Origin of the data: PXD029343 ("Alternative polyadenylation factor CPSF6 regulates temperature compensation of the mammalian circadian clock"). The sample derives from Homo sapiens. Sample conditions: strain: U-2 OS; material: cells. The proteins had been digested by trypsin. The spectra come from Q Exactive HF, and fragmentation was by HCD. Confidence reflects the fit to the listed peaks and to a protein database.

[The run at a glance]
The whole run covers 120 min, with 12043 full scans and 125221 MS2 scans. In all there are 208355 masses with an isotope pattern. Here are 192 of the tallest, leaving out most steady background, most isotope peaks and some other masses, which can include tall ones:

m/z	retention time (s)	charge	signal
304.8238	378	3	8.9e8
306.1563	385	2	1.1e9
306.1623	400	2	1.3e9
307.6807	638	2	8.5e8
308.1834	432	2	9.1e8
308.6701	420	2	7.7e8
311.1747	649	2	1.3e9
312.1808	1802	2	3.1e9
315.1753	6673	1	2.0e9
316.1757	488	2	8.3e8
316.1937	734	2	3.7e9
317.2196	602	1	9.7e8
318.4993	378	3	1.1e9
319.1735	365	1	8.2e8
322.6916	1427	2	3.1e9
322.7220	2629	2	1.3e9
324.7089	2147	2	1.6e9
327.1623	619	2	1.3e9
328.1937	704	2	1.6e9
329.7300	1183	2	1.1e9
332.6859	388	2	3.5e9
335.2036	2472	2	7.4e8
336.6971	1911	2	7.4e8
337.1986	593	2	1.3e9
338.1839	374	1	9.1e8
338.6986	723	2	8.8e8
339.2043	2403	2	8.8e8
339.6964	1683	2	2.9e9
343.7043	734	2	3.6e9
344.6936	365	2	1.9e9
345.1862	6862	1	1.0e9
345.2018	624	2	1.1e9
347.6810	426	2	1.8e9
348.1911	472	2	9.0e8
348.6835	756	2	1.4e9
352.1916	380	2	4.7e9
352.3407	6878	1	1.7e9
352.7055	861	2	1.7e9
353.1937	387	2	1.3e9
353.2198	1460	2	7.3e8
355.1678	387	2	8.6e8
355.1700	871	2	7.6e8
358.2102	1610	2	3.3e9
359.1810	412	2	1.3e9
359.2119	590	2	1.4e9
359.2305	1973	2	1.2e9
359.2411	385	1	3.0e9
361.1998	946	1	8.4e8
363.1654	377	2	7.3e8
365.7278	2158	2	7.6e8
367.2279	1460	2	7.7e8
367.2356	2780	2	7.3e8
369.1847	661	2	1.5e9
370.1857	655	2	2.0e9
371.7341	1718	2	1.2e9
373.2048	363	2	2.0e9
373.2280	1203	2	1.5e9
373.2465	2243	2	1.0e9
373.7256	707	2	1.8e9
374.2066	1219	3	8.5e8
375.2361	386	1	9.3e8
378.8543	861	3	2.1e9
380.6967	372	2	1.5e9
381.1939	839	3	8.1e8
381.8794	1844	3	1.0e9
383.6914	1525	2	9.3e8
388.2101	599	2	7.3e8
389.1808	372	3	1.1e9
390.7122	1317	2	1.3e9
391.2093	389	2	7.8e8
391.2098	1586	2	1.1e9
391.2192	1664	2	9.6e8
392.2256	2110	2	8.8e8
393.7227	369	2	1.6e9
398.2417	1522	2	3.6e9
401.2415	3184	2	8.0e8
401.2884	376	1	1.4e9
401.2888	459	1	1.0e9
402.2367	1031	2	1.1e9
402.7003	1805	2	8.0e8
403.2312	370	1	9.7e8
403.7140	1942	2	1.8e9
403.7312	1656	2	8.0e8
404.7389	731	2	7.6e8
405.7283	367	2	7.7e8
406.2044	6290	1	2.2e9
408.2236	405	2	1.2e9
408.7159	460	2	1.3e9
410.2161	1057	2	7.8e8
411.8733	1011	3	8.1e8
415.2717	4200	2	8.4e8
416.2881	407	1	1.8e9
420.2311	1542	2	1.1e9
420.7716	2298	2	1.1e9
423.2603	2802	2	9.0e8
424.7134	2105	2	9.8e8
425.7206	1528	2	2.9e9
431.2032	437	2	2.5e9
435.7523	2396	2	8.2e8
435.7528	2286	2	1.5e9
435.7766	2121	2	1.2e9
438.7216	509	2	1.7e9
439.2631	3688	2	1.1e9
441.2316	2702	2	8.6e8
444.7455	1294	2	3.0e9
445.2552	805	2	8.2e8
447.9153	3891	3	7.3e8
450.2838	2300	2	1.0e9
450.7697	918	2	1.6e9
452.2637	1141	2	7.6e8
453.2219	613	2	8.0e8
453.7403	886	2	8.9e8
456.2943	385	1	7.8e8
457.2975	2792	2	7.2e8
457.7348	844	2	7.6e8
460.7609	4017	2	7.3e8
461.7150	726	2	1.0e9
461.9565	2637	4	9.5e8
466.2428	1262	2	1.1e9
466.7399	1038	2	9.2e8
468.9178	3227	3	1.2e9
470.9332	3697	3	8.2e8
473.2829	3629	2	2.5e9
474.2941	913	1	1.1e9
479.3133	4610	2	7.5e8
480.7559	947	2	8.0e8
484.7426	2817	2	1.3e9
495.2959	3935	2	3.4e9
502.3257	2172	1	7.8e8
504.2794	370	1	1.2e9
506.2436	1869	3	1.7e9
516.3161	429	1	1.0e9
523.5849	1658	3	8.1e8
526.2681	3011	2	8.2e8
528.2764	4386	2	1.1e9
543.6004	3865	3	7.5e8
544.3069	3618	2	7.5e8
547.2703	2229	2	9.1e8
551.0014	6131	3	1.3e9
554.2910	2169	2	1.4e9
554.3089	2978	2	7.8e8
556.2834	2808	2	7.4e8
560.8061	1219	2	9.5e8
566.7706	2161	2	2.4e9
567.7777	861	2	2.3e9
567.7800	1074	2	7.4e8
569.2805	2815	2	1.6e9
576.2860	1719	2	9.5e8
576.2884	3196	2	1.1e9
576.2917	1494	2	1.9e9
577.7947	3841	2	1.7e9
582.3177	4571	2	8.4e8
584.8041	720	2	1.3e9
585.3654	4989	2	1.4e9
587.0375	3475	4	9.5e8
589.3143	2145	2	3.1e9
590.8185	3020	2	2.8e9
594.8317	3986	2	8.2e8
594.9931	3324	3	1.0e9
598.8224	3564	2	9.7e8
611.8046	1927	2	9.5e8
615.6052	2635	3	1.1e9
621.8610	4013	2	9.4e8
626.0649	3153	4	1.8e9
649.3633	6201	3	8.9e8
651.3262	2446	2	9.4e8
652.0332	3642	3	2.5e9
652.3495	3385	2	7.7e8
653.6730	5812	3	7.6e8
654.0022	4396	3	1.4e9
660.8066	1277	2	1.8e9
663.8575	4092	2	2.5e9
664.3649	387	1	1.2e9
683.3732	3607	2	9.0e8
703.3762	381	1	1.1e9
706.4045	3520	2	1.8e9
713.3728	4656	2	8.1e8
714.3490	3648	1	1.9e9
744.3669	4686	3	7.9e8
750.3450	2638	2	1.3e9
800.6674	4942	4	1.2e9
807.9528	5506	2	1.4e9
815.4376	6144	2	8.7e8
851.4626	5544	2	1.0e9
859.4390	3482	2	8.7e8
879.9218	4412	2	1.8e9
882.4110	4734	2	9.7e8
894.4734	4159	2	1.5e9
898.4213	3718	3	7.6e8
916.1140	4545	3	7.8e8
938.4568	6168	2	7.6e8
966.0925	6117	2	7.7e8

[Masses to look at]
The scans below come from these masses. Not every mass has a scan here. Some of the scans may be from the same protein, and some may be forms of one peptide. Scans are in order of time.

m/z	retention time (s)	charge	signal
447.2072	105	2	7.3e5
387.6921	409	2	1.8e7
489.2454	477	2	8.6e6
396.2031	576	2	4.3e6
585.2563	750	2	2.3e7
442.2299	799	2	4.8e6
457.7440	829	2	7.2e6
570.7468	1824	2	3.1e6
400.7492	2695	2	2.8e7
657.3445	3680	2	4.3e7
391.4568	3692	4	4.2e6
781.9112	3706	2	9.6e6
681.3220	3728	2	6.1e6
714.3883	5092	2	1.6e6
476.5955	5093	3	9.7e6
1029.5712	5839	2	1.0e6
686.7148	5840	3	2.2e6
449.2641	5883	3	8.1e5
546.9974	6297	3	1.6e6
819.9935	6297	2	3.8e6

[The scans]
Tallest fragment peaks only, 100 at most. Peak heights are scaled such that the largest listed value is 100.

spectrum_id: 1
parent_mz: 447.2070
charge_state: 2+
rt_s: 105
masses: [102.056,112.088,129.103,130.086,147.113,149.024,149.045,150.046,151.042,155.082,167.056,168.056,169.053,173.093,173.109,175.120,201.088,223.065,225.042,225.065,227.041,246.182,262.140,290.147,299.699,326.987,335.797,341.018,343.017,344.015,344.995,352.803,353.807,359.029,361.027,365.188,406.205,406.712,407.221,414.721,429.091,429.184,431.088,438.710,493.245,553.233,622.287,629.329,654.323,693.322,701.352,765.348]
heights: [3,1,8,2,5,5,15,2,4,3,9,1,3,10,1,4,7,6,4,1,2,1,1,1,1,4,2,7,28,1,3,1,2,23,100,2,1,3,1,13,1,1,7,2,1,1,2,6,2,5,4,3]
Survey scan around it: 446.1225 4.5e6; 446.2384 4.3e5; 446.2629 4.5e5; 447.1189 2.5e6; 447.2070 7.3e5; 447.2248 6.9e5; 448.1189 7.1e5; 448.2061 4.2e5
Explained peaks:
147.11,y1 +K
365.19,y3 +M(ox)A
493.25,y4 +Q
622.29,y5 +E
693.32,y6 +A
201.09,b2 +AE
129.10,y1-H2O
130.09,y1-NH3
629.33,y6-CH4SO
173.09,a2
102.06,Imm-E
Candidate sequences:
1. AEAEQM(ox)AK: probable, 90%

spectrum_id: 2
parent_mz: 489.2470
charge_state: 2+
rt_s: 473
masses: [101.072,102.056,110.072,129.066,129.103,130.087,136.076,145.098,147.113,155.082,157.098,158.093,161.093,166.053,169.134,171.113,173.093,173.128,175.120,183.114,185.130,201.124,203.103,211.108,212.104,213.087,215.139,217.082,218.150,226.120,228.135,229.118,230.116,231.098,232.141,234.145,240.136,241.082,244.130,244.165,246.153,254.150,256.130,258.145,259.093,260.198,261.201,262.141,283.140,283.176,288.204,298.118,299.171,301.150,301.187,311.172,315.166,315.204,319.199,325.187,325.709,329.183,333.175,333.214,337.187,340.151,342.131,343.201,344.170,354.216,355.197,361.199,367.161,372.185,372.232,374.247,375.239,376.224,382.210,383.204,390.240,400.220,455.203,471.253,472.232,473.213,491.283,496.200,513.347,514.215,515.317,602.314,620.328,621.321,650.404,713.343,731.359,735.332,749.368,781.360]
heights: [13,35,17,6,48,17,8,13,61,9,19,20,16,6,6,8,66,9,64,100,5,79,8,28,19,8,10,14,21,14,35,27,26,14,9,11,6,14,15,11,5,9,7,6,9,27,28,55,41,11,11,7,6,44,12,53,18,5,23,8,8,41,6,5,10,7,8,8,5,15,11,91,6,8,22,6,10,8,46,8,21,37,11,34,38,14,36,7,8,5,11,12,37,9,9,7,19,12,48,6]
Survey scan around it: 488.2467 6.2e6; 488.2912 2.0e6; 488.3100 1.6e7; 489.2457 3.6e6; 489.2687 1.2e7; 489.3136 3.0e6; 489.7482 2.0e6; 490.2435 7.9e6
Explained peaks:
147.11,y1 +K
218.15,y2 +A
319.20,y3 +T
390.24,y4 +A
491.28,y5 +T
620.33,y6 +E
749.37,y7 +E
229.12,b2 +EV
129.10,y1-H2O
130.09,y1-NH3
301.19,y3-H2O
602.31,y6-H2O
731.36,y7-H2O
211.11,b2-H2O
340.15,b3-H2O
102.06,a1
201.12,a2
226.12,internal ATA-H2O
244.13,internal ATA
Candidate sequences:
1. EVEETATAK: secure, 99%

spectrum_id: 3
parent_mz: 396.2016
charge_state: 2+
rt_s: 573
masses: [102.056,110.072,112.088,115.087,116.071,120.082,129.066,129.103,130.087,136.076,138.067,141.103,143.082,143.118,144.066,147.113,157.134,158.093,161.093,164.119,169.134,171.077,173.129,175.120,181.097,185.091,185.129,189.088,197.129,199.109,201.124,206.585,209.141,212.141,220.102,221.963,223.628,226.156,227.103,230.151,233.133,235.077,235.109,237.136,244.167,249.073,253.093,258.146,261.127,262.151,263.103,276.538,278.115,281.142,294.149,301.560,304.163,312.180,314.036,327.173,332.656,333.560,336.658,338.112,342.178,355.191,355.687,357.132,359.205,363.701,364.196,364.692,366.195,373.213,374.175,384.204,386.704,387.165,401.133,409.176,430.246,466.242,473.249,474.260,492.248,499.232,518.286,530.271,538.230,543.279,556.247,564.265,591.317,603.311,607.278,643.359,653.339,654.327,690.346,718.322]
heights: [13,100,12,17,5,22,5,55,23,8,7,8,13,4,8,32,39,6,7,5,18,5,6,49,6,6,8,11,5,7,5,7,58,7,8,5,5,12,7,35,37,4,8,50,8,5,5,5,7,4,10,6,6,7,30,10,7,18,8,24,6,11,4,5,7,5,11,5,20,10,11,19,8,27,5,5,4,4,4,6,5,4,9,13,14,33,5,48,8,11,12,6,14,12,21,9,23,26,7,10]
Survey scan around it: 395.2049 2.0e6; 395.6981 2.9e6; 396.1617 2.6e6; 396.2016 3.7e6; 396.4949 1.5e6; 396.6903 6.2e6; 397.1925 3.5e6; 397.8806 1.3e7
Explained peaks:
175.12,y1 +R
262.15,y2 +S
359.21,y3 +P
473.25,y4 +N
530.27,y5 +G
643.36,y6 +L
261.13,b2 +M(ox)L
158.09,y1-NH3
342.18,y3-NH3
197.13,b2-CH4SO
233.13,a2
363.70,precursor-CH4SO²⁺
112.09,Imm-R-NH3
Candidate sequences:
1. M(ox)LGNPSR selected as M+1: probable, 90%

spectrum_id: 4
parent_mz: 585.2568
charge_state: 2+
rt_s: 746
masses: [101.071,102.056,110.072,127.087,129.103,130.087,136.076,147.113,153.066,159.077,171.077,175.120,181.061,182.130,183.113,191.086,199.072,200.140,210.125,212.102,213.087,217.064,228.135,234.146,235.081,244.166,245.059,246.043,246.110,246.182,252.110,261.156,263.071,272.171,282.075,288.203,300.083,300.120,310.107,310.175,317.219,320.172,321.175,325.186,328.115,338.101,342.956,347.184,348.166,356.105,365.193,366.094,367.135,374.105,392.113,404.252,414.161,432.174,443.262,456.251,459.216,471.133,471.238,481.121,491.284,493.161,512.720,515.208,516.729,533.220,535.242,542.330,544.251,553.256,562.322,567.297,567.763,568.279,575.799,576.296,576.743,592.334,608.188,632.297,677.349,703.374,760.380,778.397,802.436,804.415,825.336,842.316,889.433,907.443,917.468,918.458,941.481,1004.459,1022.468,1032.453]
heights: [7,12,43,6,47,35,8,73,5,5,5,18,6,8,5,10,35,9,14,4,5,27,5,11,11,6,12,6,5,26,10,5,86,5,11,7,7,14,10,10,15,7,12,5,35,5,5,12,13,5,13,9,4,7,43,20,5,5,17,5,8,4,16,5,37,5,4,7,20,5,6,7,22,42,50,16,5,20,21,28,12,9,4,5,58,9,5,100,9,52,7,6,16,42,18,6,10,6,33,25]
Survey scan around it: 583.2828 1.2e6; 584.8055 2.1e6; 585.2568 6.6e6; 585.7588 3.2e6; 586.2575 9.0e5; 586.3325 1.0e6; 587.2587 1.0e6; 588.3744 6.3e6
Explained peaks:
147.11,y1 +K
246.18,y2 +V
317.22,y3 +A
404.25,y4 +S
491.28,y5 +S
562.32,y6 +A
677.35,y7 +D
778.40,y8 +T
907.44,y9 +E
1022.47,y10 +D
263.07,b2 +M(ox)D
392.11,b3 +E
493.16,b4 +T
608.19,b5 +D
129.10,y1-H2O
130.09,y1-NH3
760.38,y8-H2O
889.43,y9-H2O
1004.46,y10-H2O
199.07,b2-CH4SO
245.06,b2-H2O
328.12,b3-CH4SO
374.11,b3-H2O
553.26,precursor-CH4SO²⁺
576.74,precursor-NH3²⁺
159.08,internal AS
246.11,internal ASS
102.06,Imm-E
Candidate sequences:
1. M(ox)DETDASSAVK: secure, 99%

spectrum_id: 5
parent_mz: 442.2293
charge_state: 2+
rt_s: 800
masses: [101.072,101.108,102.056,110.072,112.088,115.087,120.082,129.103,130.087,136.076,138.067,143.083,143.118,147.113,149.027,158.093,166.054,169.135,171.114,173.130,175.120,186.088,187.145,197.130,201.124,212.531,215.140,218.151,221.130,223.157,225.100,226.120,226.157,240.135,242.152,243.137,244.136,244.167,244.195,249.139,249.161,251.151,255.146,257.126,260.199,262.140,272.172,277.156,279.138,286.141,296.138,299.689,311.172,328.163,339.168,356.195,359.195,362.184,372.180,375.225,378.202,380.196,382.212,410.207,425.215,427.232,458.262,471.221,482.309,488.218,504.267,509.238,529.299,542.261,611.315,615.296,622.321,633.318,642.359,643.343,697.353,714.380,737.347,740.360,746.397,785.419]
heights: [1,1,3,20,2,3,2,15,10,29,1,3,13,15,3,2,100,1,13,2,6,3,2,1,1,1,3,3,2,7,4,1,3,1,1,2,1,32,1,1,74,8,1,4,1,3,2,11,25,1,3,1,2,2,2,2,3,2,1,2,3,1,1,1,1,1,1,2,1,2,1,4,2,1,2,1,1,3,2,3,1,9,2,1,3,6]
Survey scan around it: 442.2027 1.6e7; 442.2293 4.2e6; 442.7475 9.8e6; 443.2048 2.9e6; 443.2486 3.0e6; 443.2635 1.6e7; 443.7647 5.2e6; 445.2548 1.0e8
Explained peaks:
147.11,y1 +K
262.14,y2 +D
375.23,y3 +L
504.27,y4 +E
746.40,y6 +LE
251.15,b2 +HL
380.20,b3 +E
509.24,b4 +E
622.32,b5 +L
737.35,b6 +D
129.10,y1-H2O
130.09,y1-NH3
615.30,y5-H2O
362.18,b3-H2O
223.16,a2
101.11,Imm-K
102.06,Imm-E
110.07,Imm-H
Candidate sequences:
1. HLEELDK: secure, 99%
Likely interfering peptide: VAANAVDPK, charge 2, m/z 442.75; its peaks: b2 171.11, b3 242.15, y2 244.17, b4 356.20, y3 359.20, b5 427.23, y4 458.26, y5 529.30, y6 643.34, y7 714.38, y8 785.42

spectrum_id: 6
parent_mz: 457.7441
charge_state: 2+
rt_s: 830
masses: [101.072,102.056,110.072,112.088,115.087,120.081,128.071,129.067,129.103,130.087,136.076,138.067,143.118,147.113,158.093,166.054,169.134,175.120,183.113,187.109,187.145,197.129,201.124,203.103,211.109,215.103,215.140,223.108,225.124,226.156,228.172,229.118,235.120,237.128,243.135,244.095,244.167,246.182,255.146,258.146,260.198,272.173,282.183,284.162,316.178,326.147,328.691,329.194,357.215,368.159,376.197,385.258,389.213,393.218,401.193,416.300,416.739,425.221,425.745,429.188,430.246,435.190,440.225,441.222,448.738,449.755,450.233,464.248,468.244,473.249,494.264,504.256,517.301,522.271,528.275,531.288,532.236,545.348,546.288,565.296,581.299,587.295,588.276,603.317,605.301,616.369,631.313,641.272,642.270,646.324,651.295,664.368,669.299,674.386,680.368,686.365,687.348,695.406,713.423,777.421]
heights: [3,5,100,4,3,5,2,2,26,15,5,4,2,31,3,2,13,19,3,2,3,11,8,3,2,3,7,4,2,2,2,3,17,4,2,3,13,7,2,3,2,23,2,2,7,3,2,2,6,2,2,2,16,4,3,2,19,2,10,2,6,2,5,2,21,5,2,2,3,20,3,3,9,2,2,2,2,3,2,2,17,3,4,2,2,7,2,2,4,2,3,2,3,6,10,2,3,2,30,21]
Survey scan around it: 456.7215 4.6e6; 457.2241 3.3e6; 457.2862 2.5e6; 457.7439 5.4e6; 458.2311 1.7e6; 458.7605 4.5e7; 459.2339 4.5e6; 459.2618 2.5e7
Explained peaks:
175.12,y1 +R
272.17,y2 +P
680.37,y5 +HRD
777.42,y6 +P
389.21,y6²⁺
235.12,b2 +HP
528.28,b4 +HR
158.09,y1-NH3
255.15,y2-NH3
448.74,precursor-H2O²⁺
110.07,Imm-H
112.09,Imm-R-NH3
Candidate sequences:
1. HPHRDPR: probable, 95%

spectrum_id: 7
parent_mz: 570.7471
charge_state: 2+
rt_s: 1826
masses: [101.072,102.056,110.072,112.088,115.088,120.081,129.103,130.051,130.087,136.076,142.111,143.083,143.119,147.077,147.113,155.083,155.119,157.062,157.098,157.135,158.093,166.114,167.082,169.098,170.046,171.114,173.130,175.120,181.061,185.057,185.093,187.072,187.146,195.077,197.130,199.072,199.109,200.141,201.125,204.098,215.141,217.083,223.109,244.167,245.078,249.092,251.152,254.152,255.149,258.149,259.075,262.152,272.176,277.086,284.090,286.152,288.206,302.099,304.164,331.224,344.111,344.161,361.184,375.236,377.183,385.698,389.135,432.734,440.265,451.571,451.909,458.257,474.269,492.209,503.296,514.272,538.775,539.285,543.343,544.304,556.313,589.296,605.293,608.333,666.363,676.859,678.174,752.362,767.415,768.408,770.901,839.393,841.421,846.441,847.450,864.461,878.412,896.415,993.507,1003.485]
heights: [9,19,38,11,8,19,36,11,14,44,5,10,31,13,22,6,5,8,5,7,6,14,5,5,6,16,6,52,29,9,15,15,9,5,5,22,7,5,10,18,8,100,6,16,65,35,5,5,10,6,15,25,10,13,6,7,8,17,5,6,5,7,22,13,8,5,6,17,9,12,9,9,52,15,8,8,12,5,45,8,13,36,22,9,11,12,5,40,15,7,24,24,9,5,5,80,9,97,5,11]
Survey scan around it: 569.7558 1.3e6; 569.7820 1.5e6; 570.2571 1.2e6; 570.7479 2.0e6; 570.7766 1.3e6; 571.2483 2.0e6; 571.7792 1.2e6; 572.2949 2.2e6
Explained peaks:
175.12,y1 +R
304.16,y2 +E
361.18,y3 +G
474.27,y4 +L
589.30,y5 +D
752.36,y6 +Y
839.39,y7 +S
896.42,y8 +G
245.08,b2 +DE
302.10,b3 +G
389.14,b4 +S
158.09,y1-NH3
286.15,y2-H2O
344.16,y3-NH3
878.41,y8-H2O
284.09,b3-H2O
217.08,a2
102.06,Imm-E
112.09,Imm-R-NH3
136.08,Imm-Y
Candidate sequences:
1. DEGSYDLGER: secure, 99%

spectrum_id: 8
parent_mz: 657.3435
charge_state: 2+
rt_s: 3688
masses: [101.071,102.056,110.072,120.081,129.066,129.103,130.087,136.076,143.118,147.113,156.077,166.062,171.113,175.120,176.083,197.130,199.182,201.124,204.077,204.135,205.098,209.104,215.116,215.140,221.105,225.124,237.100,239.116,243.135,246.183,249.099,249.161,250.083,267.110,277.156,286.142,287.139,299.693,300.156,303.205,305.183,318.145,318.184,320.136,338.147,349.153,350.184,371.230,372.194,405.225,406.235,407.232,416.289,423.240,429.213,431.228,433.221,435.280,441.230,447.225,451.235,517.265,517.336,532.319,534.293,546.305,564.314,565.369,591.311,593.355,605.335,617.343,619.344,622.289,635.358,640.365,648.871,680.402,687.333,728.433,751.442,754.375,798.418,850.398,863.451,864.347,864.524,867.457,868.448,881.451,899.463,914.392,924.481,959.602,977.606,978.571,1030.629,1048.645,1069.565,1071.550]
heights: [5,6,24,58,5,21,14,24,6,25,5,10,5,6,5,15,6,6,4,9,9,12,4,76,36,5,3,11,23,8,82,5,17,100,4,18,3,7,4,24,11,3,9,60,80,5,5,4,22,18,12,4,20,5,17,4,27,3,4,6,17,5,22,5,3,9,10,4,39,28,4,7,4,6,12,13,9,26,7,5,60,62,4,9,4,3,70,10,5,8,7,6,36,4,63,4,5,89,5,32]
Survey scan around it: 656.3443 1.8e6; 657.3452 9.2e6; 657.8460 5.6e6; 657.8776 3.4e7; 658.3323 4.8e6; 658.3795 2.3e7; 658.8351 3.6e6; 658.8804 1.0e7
Explained peaks:
147.11,y1 +K
204.14,y2 +G
305.18,y3 +T
406.24,y4 +T
534.29,y5 +Q
591.31,y6 +G
754.38,y7 +Y
867.46,y8 +L
924.48,y9 +G
1071.55,y10 +F
243.14,b2 +EI
447.23,b4 +FG
129.10,y1-H2O
130.09,y1-NH3
517.27,y5-NH3
225.12,b2-H2O
372.19,b3-H2O
429.21,b4-H2O
102.06,a1
215.14,a2
318.18,internal IFG
349.15,internal YGQ
101.07,Imm-Q
120.08,Imm-F
136.08,Imm-Y
Candidate sequences:
1. EIFGLYGQTTGK: secure, 99%
Likely interfering peptide: EHALLAYTLGVK, charge 2, m/z 657.88; its peaks: y2 246.18, b2 267.11, y3 303.21, b3 338.15, y4 416.29, b4 451.24, y5 517.34, b5 564.31, y6 680.40, y7 751.44, b7 798.42, y8 864.52, b8 899.46, y9 977.61, y10 1048.65, b10 1069.57

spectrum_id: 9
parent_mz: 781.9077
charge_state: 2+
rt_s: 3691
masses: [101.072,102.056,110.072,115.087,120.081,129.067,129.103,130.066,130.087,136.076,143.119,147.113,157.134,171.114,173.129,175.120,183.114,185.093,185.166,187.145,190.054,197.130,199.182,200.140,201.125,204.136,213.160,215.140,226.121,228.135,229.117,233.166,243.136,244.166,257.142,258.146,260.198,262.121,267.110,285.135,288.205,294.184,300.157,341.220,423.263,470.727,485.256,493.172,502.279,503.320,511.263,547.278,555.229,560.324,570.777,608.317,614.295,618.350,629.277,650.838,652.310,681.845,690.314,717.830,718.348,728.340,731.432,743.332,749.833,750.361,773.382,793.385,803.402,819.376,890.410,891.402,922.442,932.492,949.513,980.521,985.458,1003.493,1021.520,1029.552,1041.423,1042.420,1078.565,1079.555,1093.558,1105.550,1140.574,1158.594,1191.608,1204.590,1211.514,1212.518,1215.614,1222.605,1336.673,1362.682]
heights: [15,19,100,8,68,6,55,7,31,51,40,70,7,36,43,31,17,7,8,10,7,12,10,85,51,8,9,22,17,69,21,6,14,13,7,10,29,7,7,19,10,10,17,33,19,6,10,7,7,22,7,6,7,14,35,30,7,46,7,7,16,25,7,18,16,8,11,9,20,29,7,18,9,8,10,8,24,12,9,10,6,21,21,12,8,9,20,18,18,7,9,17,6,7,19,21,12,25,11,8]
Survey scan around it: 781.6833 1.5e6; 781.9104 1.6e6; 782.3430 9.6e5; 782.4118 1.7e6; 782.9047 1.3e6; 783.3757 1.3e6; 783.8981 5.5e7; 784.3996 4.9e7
Explained peaks:
147.11,y1 +K
260.20,y2 +L
423.26,y3 +Y
560.32,y4 +H
949.51,y7 +EFI
1078.57,y8 +E
1215.61,y9 +H
608.32,y9²⁺
1362.68,y10 +F
681.85,y10²⁺
201.13,b2 +TV
485.26,b4 +FH
614.30,b5 +E
743.33,b6 +E
890.41,b7 +F
1003.49,b8 +I
570.78,b9²⁺ +H
652.31,b10²⁺ +Y
129.10,y1-H2O
130.09,y1-NH3
932.49,y7-NH3
183.11,b2-H2O
173.13,a2
773.38,precursor-NH3²⁺
102.06,Imm-E
110.07,Imm-H
120.08,Imm-F
136.08,Imm-Y
Candidate sequences:
1. TVFHEEFIHYLK: secure, 99%

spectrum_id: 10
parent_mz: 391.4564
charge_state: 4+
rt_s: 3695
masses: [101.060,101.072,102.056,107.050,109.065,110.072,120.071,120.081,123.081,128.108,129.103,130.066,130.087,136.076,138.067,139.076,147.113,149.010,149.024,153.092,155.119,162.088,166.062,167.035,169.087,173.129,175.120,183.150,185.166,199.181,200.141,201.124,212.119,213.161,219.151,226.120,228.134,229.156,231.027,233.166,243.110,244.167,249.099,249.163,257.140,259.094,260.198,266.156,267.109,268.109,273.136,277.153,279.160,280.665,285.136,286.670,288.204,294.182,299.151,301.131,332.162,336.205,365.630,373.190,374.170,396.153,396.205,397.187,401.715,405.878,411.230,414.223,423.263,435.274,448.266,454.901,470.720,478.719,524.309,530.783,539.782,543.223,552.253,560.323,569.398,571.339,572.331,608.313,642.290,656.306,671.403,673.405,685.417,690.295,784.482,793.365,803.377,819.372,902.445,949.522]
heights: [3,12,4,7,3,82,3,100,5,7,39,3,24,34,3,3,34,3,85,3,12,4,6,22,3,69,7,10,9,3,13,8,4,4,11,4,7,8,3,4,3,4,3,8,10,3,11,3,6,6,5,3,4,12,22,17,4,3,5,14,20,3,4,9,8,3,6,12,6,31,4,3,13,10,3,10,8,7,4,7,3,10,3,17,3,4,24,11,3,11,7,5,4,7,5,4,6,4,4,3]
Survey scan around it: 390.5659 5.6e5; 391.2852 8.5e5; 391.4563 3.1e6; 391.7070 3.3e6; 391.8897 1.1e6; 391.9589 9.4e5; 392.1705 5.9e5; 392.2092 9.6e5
Same neutral mass as scan 9, in a different charge state and at about the same time. Shared peaks include that scan's b2, y1, y2, y3, y4, y7 and y9²⁺.
Explained peaks:
147.11,y1 +K
260.20,y2 +L
423.26,y3 +Y
560.32,y4 +H
280.67,y4²⁺
673.41,y5 +I
949.52,y7 +EF
539.78,y8²⁺ +E
608.31,y9²⁺ +H
405.88,y9³⁺
454.90,y10³⁺ +F
201.12,b2 +TV
129.10,y1-H2O
130.09,y1-NH3
530.78,y8-H2O²⁺
173.13,a2
249.10,internal HE-H2O
257.14,internal FH-CO
259.09,internal EE
267.11,internal HE
273.14,internal HY-CO
285.14,internal FH
301.13,internal HY
396.15,internal HEE
543.22,internal FHEE
102.06,Imm-E
110.07,Imm-H
120.08,Imm-F
136.08,Imm-Y
Candidate sequences:
1. TVFHEEFIHYLK: secure, 99%
Likely interfering peptide: FNQLVHFLR, charge 3, m/z 391.89; its peaks: y1 175.12, y2 288.20, y3 435.27, y4 572.33, y5 671.40, y6 784.48

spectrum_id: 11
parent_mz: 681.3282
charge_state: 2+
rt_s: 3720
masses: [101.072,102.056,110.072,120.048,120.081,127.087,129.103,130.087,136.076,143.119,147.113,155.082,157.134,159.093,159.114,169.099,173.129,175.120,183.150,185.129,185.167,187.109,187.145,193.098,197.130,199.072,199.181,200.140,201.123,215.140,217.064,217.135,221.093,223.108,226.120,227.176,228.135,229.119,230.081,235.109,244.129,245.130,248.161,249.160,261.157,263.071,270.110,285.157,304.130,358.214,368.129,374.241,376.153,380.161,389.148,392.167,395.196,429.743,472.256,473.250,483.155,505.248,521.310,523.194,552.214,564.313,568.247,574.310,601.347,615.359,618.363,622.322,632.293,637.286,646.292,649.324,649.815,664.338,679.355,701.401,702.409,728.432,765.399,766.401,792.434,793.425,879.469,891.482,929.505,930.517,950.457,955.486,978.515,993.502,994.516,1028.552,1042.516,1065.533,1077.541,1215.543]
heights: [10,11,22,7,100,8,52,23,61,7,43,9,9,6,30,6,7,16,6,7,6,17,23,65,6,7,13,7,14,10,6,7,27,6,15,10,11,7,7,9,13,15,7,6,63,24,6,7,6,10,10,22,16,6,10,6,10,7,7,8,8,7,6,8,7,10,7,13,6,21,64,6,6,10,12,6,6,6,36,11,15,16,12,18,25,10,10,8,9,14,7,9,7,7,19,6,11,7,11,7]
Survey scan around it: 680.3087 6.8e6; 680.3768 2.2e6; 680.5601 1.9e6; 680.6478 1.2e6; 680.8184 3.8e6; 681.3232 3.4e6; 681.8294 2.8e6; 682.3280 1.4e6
Explained peaks:
147.11,y1 +K
248.16,y2 +T
395.20,y3 +M(ox)
622.32,y5 +NL
679.36,y6 +G
792.43,y7 +I
955.49,y8 +Y
1042.52,y9 +S
1215.54,b11
129.10,y1-H2O
130.09,y1-NH3
728.43,y7-CH4SO
389.15,b4-H2O
552.21,b5-H2O
649.32,precursor-CH4SO²⁺
285.16,internal IGN
120.08,Imm-F
136.08,Imm-Y
Candidate sequences:
1. GDFSYIGNLM(ox)TK: secure, 99%
Likely interfering peptide: GYM(ox)DLM(ox)PFINK, charge 2, m/z 680.82; its peaks: b2 221.09, y2 261.16, b3 368.13, y3 374.24, b4 483.16, y4 521.31, y5 618.36, y6 765.40

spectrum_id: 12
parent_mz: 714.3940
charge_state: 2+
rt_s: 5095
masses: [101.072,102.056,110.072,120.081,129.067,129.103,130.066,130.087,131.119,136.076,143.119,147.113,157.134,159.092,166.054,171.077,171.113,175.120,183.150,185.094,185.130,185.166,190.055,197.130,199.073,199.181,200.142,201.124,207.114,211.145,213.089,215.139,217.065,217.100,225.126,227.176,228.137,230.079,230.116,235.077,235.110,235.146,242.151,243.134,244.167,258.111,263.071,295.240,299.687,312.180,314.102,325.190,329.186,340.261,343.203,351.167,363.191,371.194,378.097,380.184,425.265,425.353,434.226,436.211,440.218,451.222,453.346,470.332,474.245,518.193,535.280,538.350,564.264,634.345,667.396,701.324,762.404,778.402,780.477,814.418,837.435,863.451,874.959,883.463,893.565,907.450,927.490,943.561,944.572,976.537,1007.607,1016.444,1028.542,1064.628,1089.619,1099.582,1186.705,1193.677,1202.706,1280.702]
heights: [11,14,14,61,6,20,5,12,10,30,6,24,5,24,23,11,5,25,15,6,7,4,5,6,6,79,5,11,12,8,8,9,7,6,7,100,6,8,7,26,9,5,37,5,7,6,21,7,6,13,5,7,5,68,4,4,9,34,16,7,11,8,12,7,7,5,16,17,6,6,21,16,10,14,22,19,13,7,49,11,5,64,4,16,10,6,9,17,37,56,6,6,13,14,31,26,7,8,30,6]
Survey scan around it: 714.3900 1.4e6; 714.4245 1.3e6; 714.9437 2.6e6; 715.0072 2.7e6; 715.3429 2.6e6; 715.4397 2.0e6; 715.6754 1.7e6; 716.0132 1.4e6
Explained peaks:
175.12,y1 +R
312.18,y2 +H
425.27,y3 +L
538.35,y4 +L
667.40,y5 +E
780.48,y6 +L
893.57,y7 +I
1007.61,y8 +N
1064.63,y9 +G
1193.68,y10 +E
1280.70,y11 +S
235.11,b2 +FS
217.10,b2-H2O
518.19,b5-NH3
1099.58,b10-NH3
207.11,a2
102.06,Imm-E
110.07,Imm-H
120.08,Imm-F
Candidate sequences:
1. FSEGNILELLHR: secure, 99%

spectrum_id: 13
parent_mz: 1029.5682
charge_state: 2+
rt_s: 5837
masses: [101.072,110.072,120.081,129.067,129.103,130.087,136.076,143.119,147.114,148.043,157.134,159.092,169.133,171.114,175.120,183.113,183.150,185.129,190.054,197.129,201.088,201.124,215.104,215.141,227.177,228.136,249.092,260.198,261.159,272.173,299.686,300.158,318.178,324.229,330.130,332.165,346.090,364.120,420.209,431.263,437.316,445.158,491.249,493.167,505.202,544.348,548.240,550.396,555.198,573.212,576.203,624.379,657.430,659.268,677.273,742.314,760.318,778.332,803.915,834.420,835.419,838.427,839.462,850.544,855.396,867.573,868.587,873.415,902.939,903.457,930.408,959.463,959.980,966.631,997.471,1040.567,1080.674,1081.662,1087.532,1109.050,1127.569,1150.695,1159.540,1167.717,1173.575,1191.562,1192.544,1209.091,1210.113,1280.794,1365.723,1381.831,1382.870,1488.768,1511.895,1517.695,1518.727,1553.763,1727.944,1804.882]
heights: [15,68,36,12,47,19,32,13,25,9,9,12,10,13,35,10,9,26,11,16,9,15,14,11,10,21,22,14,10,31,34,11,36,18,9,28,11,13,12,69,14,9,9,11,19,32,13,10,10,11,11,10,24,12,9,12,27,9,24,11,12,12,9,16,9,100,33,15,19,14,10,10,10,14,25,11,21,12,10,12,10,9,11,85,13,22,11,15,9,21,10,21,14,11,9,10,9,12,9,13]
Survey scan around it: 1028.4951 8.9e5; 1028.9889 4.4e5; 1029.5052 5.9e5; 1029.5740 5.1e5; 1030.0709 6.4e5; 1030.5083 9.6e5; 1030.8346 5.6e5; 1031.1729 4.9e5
Explained peaks:
147.11,y1 +K
261.16,y2 +N
318.18,y3 +G
431.26,y4 +L
544.35,y5 +I
657.43,y6 +L
867.57,y8 +PI
966.63,y9 +V
1080.67,y10 +N
1167.72,y11 +S
1280.79,y12 +I
1381.83,y13 +T
185.13,b2 +AL
332.17,b3 +M(ox)
548.24,b5 +TD
778.33,b7 +ET
1191.56,b11
129.10,y1-H2O
130.09,y1-NH3
850.54,y8-NH3
1150.70,y11-NH3
659.27,b6-H2O
760.32,b7-H2O
873.42,b8-H2O
1127.57,b11-CH4SO
157.13,a2
324.23,internal PIL
364.12,internal M(ox)TD
437.32,internal PILI
550.40,internal PILIL
Candidate sequences:
1. ALM(ox)TDETISNVPILILGNK: secure, 99%

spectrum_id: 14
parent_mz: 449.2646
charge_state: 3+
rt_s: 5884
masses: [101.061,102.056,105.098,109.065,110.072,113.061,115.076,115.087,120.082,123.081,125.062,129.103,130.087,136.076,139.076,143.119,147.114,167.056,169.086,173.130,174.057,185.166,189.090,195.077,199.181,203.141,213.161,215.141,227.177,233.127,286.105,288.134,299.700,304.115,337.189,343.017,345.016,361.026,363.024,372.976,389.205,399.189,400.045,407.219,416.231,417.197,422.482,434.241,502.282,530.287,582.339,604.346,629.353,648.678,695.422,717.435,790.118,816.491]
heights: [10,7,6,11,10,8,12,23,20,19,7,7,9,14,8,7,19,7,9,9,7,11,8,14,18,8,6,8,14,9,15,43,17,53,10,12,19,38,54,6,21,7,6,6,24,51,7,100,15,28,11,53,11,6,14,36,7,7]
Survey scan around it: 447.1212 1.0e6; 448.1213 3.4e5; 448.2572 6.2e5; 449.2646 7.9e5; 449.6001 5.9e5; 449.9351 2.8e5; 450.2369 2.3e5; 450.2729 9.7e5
Explained peaks:
147.11,y1 +K
337.19,y2 +W(kyn)
434.24,y3 +P
604.35,y5 +GL
717.44,y6 +L
816.49,y7 +V
189.09,b2 +TS
304.12,b3 +D
417.20,b4 +L
530.29,b5 +I
629.35,b6 +V
129.10,y1-H2O
130.09,y1-NH3
416.23,y3-H2O
286.11,b3-H2O
399.19,b4-H2O
389.21,a4
185.17,internal IV-CO
199.18,internal LI-CO
213.16,internal IV
227.18,internal LI
288.13,internal PW(kyn)
Candidate sequences:
1. TSDLIVLGLPW(kyn)K: probable, 90%

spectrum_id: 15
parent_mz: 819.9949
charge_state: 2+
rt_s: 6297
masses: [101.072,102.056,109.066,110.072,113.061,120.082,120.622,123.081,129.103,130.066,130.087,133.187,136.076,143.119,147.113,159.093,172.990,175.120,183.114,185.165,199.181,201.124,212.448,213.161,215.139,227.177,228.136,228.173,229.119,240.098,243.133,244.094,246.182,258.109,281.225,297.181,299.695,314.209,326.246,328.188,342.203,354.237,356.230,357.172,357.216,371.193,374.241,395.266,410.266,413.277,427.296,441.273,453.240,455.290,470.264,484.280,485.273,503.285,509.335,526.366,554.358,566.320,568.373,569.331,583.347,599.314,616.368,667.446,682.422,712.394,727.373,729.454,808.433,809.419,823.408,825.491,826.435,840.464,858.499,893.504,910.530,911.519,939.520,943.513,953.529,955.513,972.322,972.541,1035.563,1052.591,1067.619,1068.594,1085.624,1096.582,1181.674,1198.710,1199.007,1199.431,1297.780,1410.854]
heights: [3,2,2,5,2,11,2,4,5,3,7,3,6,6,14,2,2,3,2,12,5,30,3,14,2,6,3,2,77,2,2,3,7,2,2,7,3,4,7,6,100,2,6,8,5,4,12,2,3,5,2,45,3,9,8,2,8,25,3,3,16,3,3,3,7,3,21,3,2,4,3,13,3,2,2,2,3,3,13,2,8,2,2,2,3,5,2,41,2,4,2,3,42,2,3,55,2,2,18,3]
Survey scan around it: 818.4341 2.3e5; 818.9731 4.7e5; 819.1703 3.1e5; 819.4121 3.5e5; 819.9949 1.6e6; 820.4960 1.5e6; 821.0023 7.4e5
Explained peaks:
147.11,y1 +K
246.18,y2 +V
374.24,y3 +Q
503.29,y4 +E
616.37,y5 +L
729.45,y6 +I
858.50,y7 +E
972.54,y8 +N
1085.62,y9 +L
1198.71,y10 +L
1297.78,y11 +V
1410.85,y12 +L
229.12,b2 +DL
342.20,b3 +L
441.27,b4 +V
554.36,b5 +L
667.45,b6 +L
910.53,b8 +NE
129.10,y1-H2O
130.09,y1-NH3
228.17,y2-H2O
356.23,y3-H2O
357.22,y3-NH3
485.27,y4-H2O
955.51,y8-NH3
1067.62,y9-H2O
1068.59,y9-NH3
1181.67,y10-NH3
893.50,b8-NH3
201.12,a2
314.21,a3
413.28,a4
526.37,a5
185.17,internal LV-CO
199.18,internal LL-CO
213.16,internal LV
215.14,internal EI-CO
227.18,internal LL
228.14,internal LN
240.10,internal EQ-H2O
243.13,internal EI
244.09,internal NE
258.11,internal EQ
326.25,internal LLV
371.19,internal LEQ
470.26,internal LLNE
484.28,internal ILEQ
101.07,Imm-Q
102.06,Imm-E
Candidate sequences:
1. DLLVLLNEILEQVK: secure, 99%

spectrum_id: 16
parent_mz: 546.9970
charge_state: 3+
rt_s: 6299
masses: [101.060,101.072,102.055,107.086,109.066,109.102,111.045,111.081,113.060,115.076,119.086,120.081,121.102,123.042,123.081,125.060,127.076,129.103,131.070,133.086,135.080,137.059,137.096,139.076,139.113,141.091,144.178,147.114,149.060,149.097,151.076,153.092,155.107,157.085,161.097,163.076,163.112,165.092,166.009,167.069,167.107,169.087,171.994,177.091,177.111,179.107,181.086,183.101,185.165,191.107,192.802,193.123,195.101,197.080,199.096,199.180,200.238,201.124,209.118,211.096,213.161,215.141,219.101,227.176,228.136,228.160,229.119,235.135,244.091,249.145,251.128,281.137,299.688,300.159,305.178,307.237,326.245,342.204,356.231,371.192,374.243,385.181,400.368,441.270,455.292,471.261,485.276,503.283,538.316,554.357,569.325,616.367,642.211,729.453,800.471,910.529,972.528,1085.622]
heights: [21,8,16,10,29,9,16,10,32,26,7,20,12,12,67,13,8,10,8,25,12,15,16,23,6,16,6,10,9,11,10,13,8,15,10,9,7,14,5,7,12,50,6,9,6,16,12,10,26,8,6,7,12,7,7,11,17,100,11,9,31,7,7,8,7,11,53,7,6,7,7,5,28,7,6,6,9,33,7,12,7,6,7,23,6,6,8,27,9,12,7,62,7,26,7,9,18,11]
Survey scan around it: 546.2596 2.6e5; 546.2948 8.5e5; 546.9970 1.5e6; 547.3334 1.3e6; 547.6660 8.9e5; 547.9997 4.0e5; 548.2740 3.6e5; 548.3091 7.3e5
Same neutral mass as scan 15, in a different charge state and at about the same time. Shared peaks include that scan's b8, y1, y3, y4, y5, y6, y8 and y9.
Explained peaks:
147.11,y1 +K
374.24,y3 +QV
503.28,y4 +E
616.37,y5 +L
729.45,y6 +I
972.53,y8 +NE
1085.62,y9 +L
229.12,b2 +DL
342.20,b3 +L
441.27,b4 +V
554.36,b5 +L
910.53,b8 +LNE
129.10,y1-H2O
356.23,y3-H2O
179.11,y3-NH3²⁺
485.28,y4-H2O
201.12,a2
326.25,internal LLV
371.19,internal LEQ
101.07,Imm-Q
102.06,Imm-E
Candidate sequences:
1. DLLVLLNEILEQVK: secure, 99%

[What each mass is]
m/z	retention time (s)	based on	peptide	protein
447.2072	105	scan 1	AEAEQM(ox)AK	FLOT1
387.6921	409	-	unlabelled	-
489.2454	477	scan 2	EVEETATAK	NCAPG
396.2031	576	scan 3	M(ox)LGNPSR selected as M+1	-
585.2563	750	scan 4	M(ox)DETDASSAVK	TARDBP
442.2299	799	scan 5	HLEELDK	NCOR2
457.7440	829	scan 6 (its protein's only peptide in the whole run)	HPHRDPR	AMIGO1 (rests on one peptide)
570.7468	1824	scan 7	DEGSYDLGER	SDC2
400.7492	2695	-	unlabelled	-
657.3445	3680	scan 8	EIFGLYGQTTGK	SAR1A
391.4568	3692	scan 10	TVFHEEFIHYLK	NCAPG
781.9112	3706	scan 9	TVFHEEFIHYLK	NCAPG
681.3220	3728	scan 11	GDFSYIGNLM(ox)TK	NCAPG
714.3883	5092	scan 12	FSEGNILELLHR	NCAPG
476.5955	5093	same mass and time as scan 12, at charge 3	FSEGNILELLHR	NCAPG
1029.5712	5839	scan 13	ALM(ox)TDETISNVPILILGNK	SAR1A
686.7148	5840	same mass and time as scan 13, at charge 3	ALM(ox)TDETISNVPILILGNK	SAR1A
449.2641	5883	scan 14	TSDLIVLGLPW(kyn)K	TARDBP
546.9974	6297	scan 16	DLLVLLNEILEQVK	NCAPG
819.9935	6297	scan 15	DLLVLLNEILEQVK	NCAPG

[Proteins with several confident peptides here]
- Scans 2, 9, 10, 11, 12, 15 and 16: 5 peptides of Condensin complex subunit 3 (NCAPG, Q9BPX3). These scans cover residues 42-53, 276-287, 387-398, 682-690 and 866-879 of its 1015 residues.
- Scans 4 and 14: 2 peptides of TAR DNA-binding protein 43 (TARDBP, Q13148). These scans cover residues 85-95 and 103-114 of its 414 residues.
- Scans 8 and 13: 2 peptides of Small COPII coat GTPase SAR1A (SAR1A, Q9NR31). These scans cover residues 117-135 and 149-160 of its 198 residues.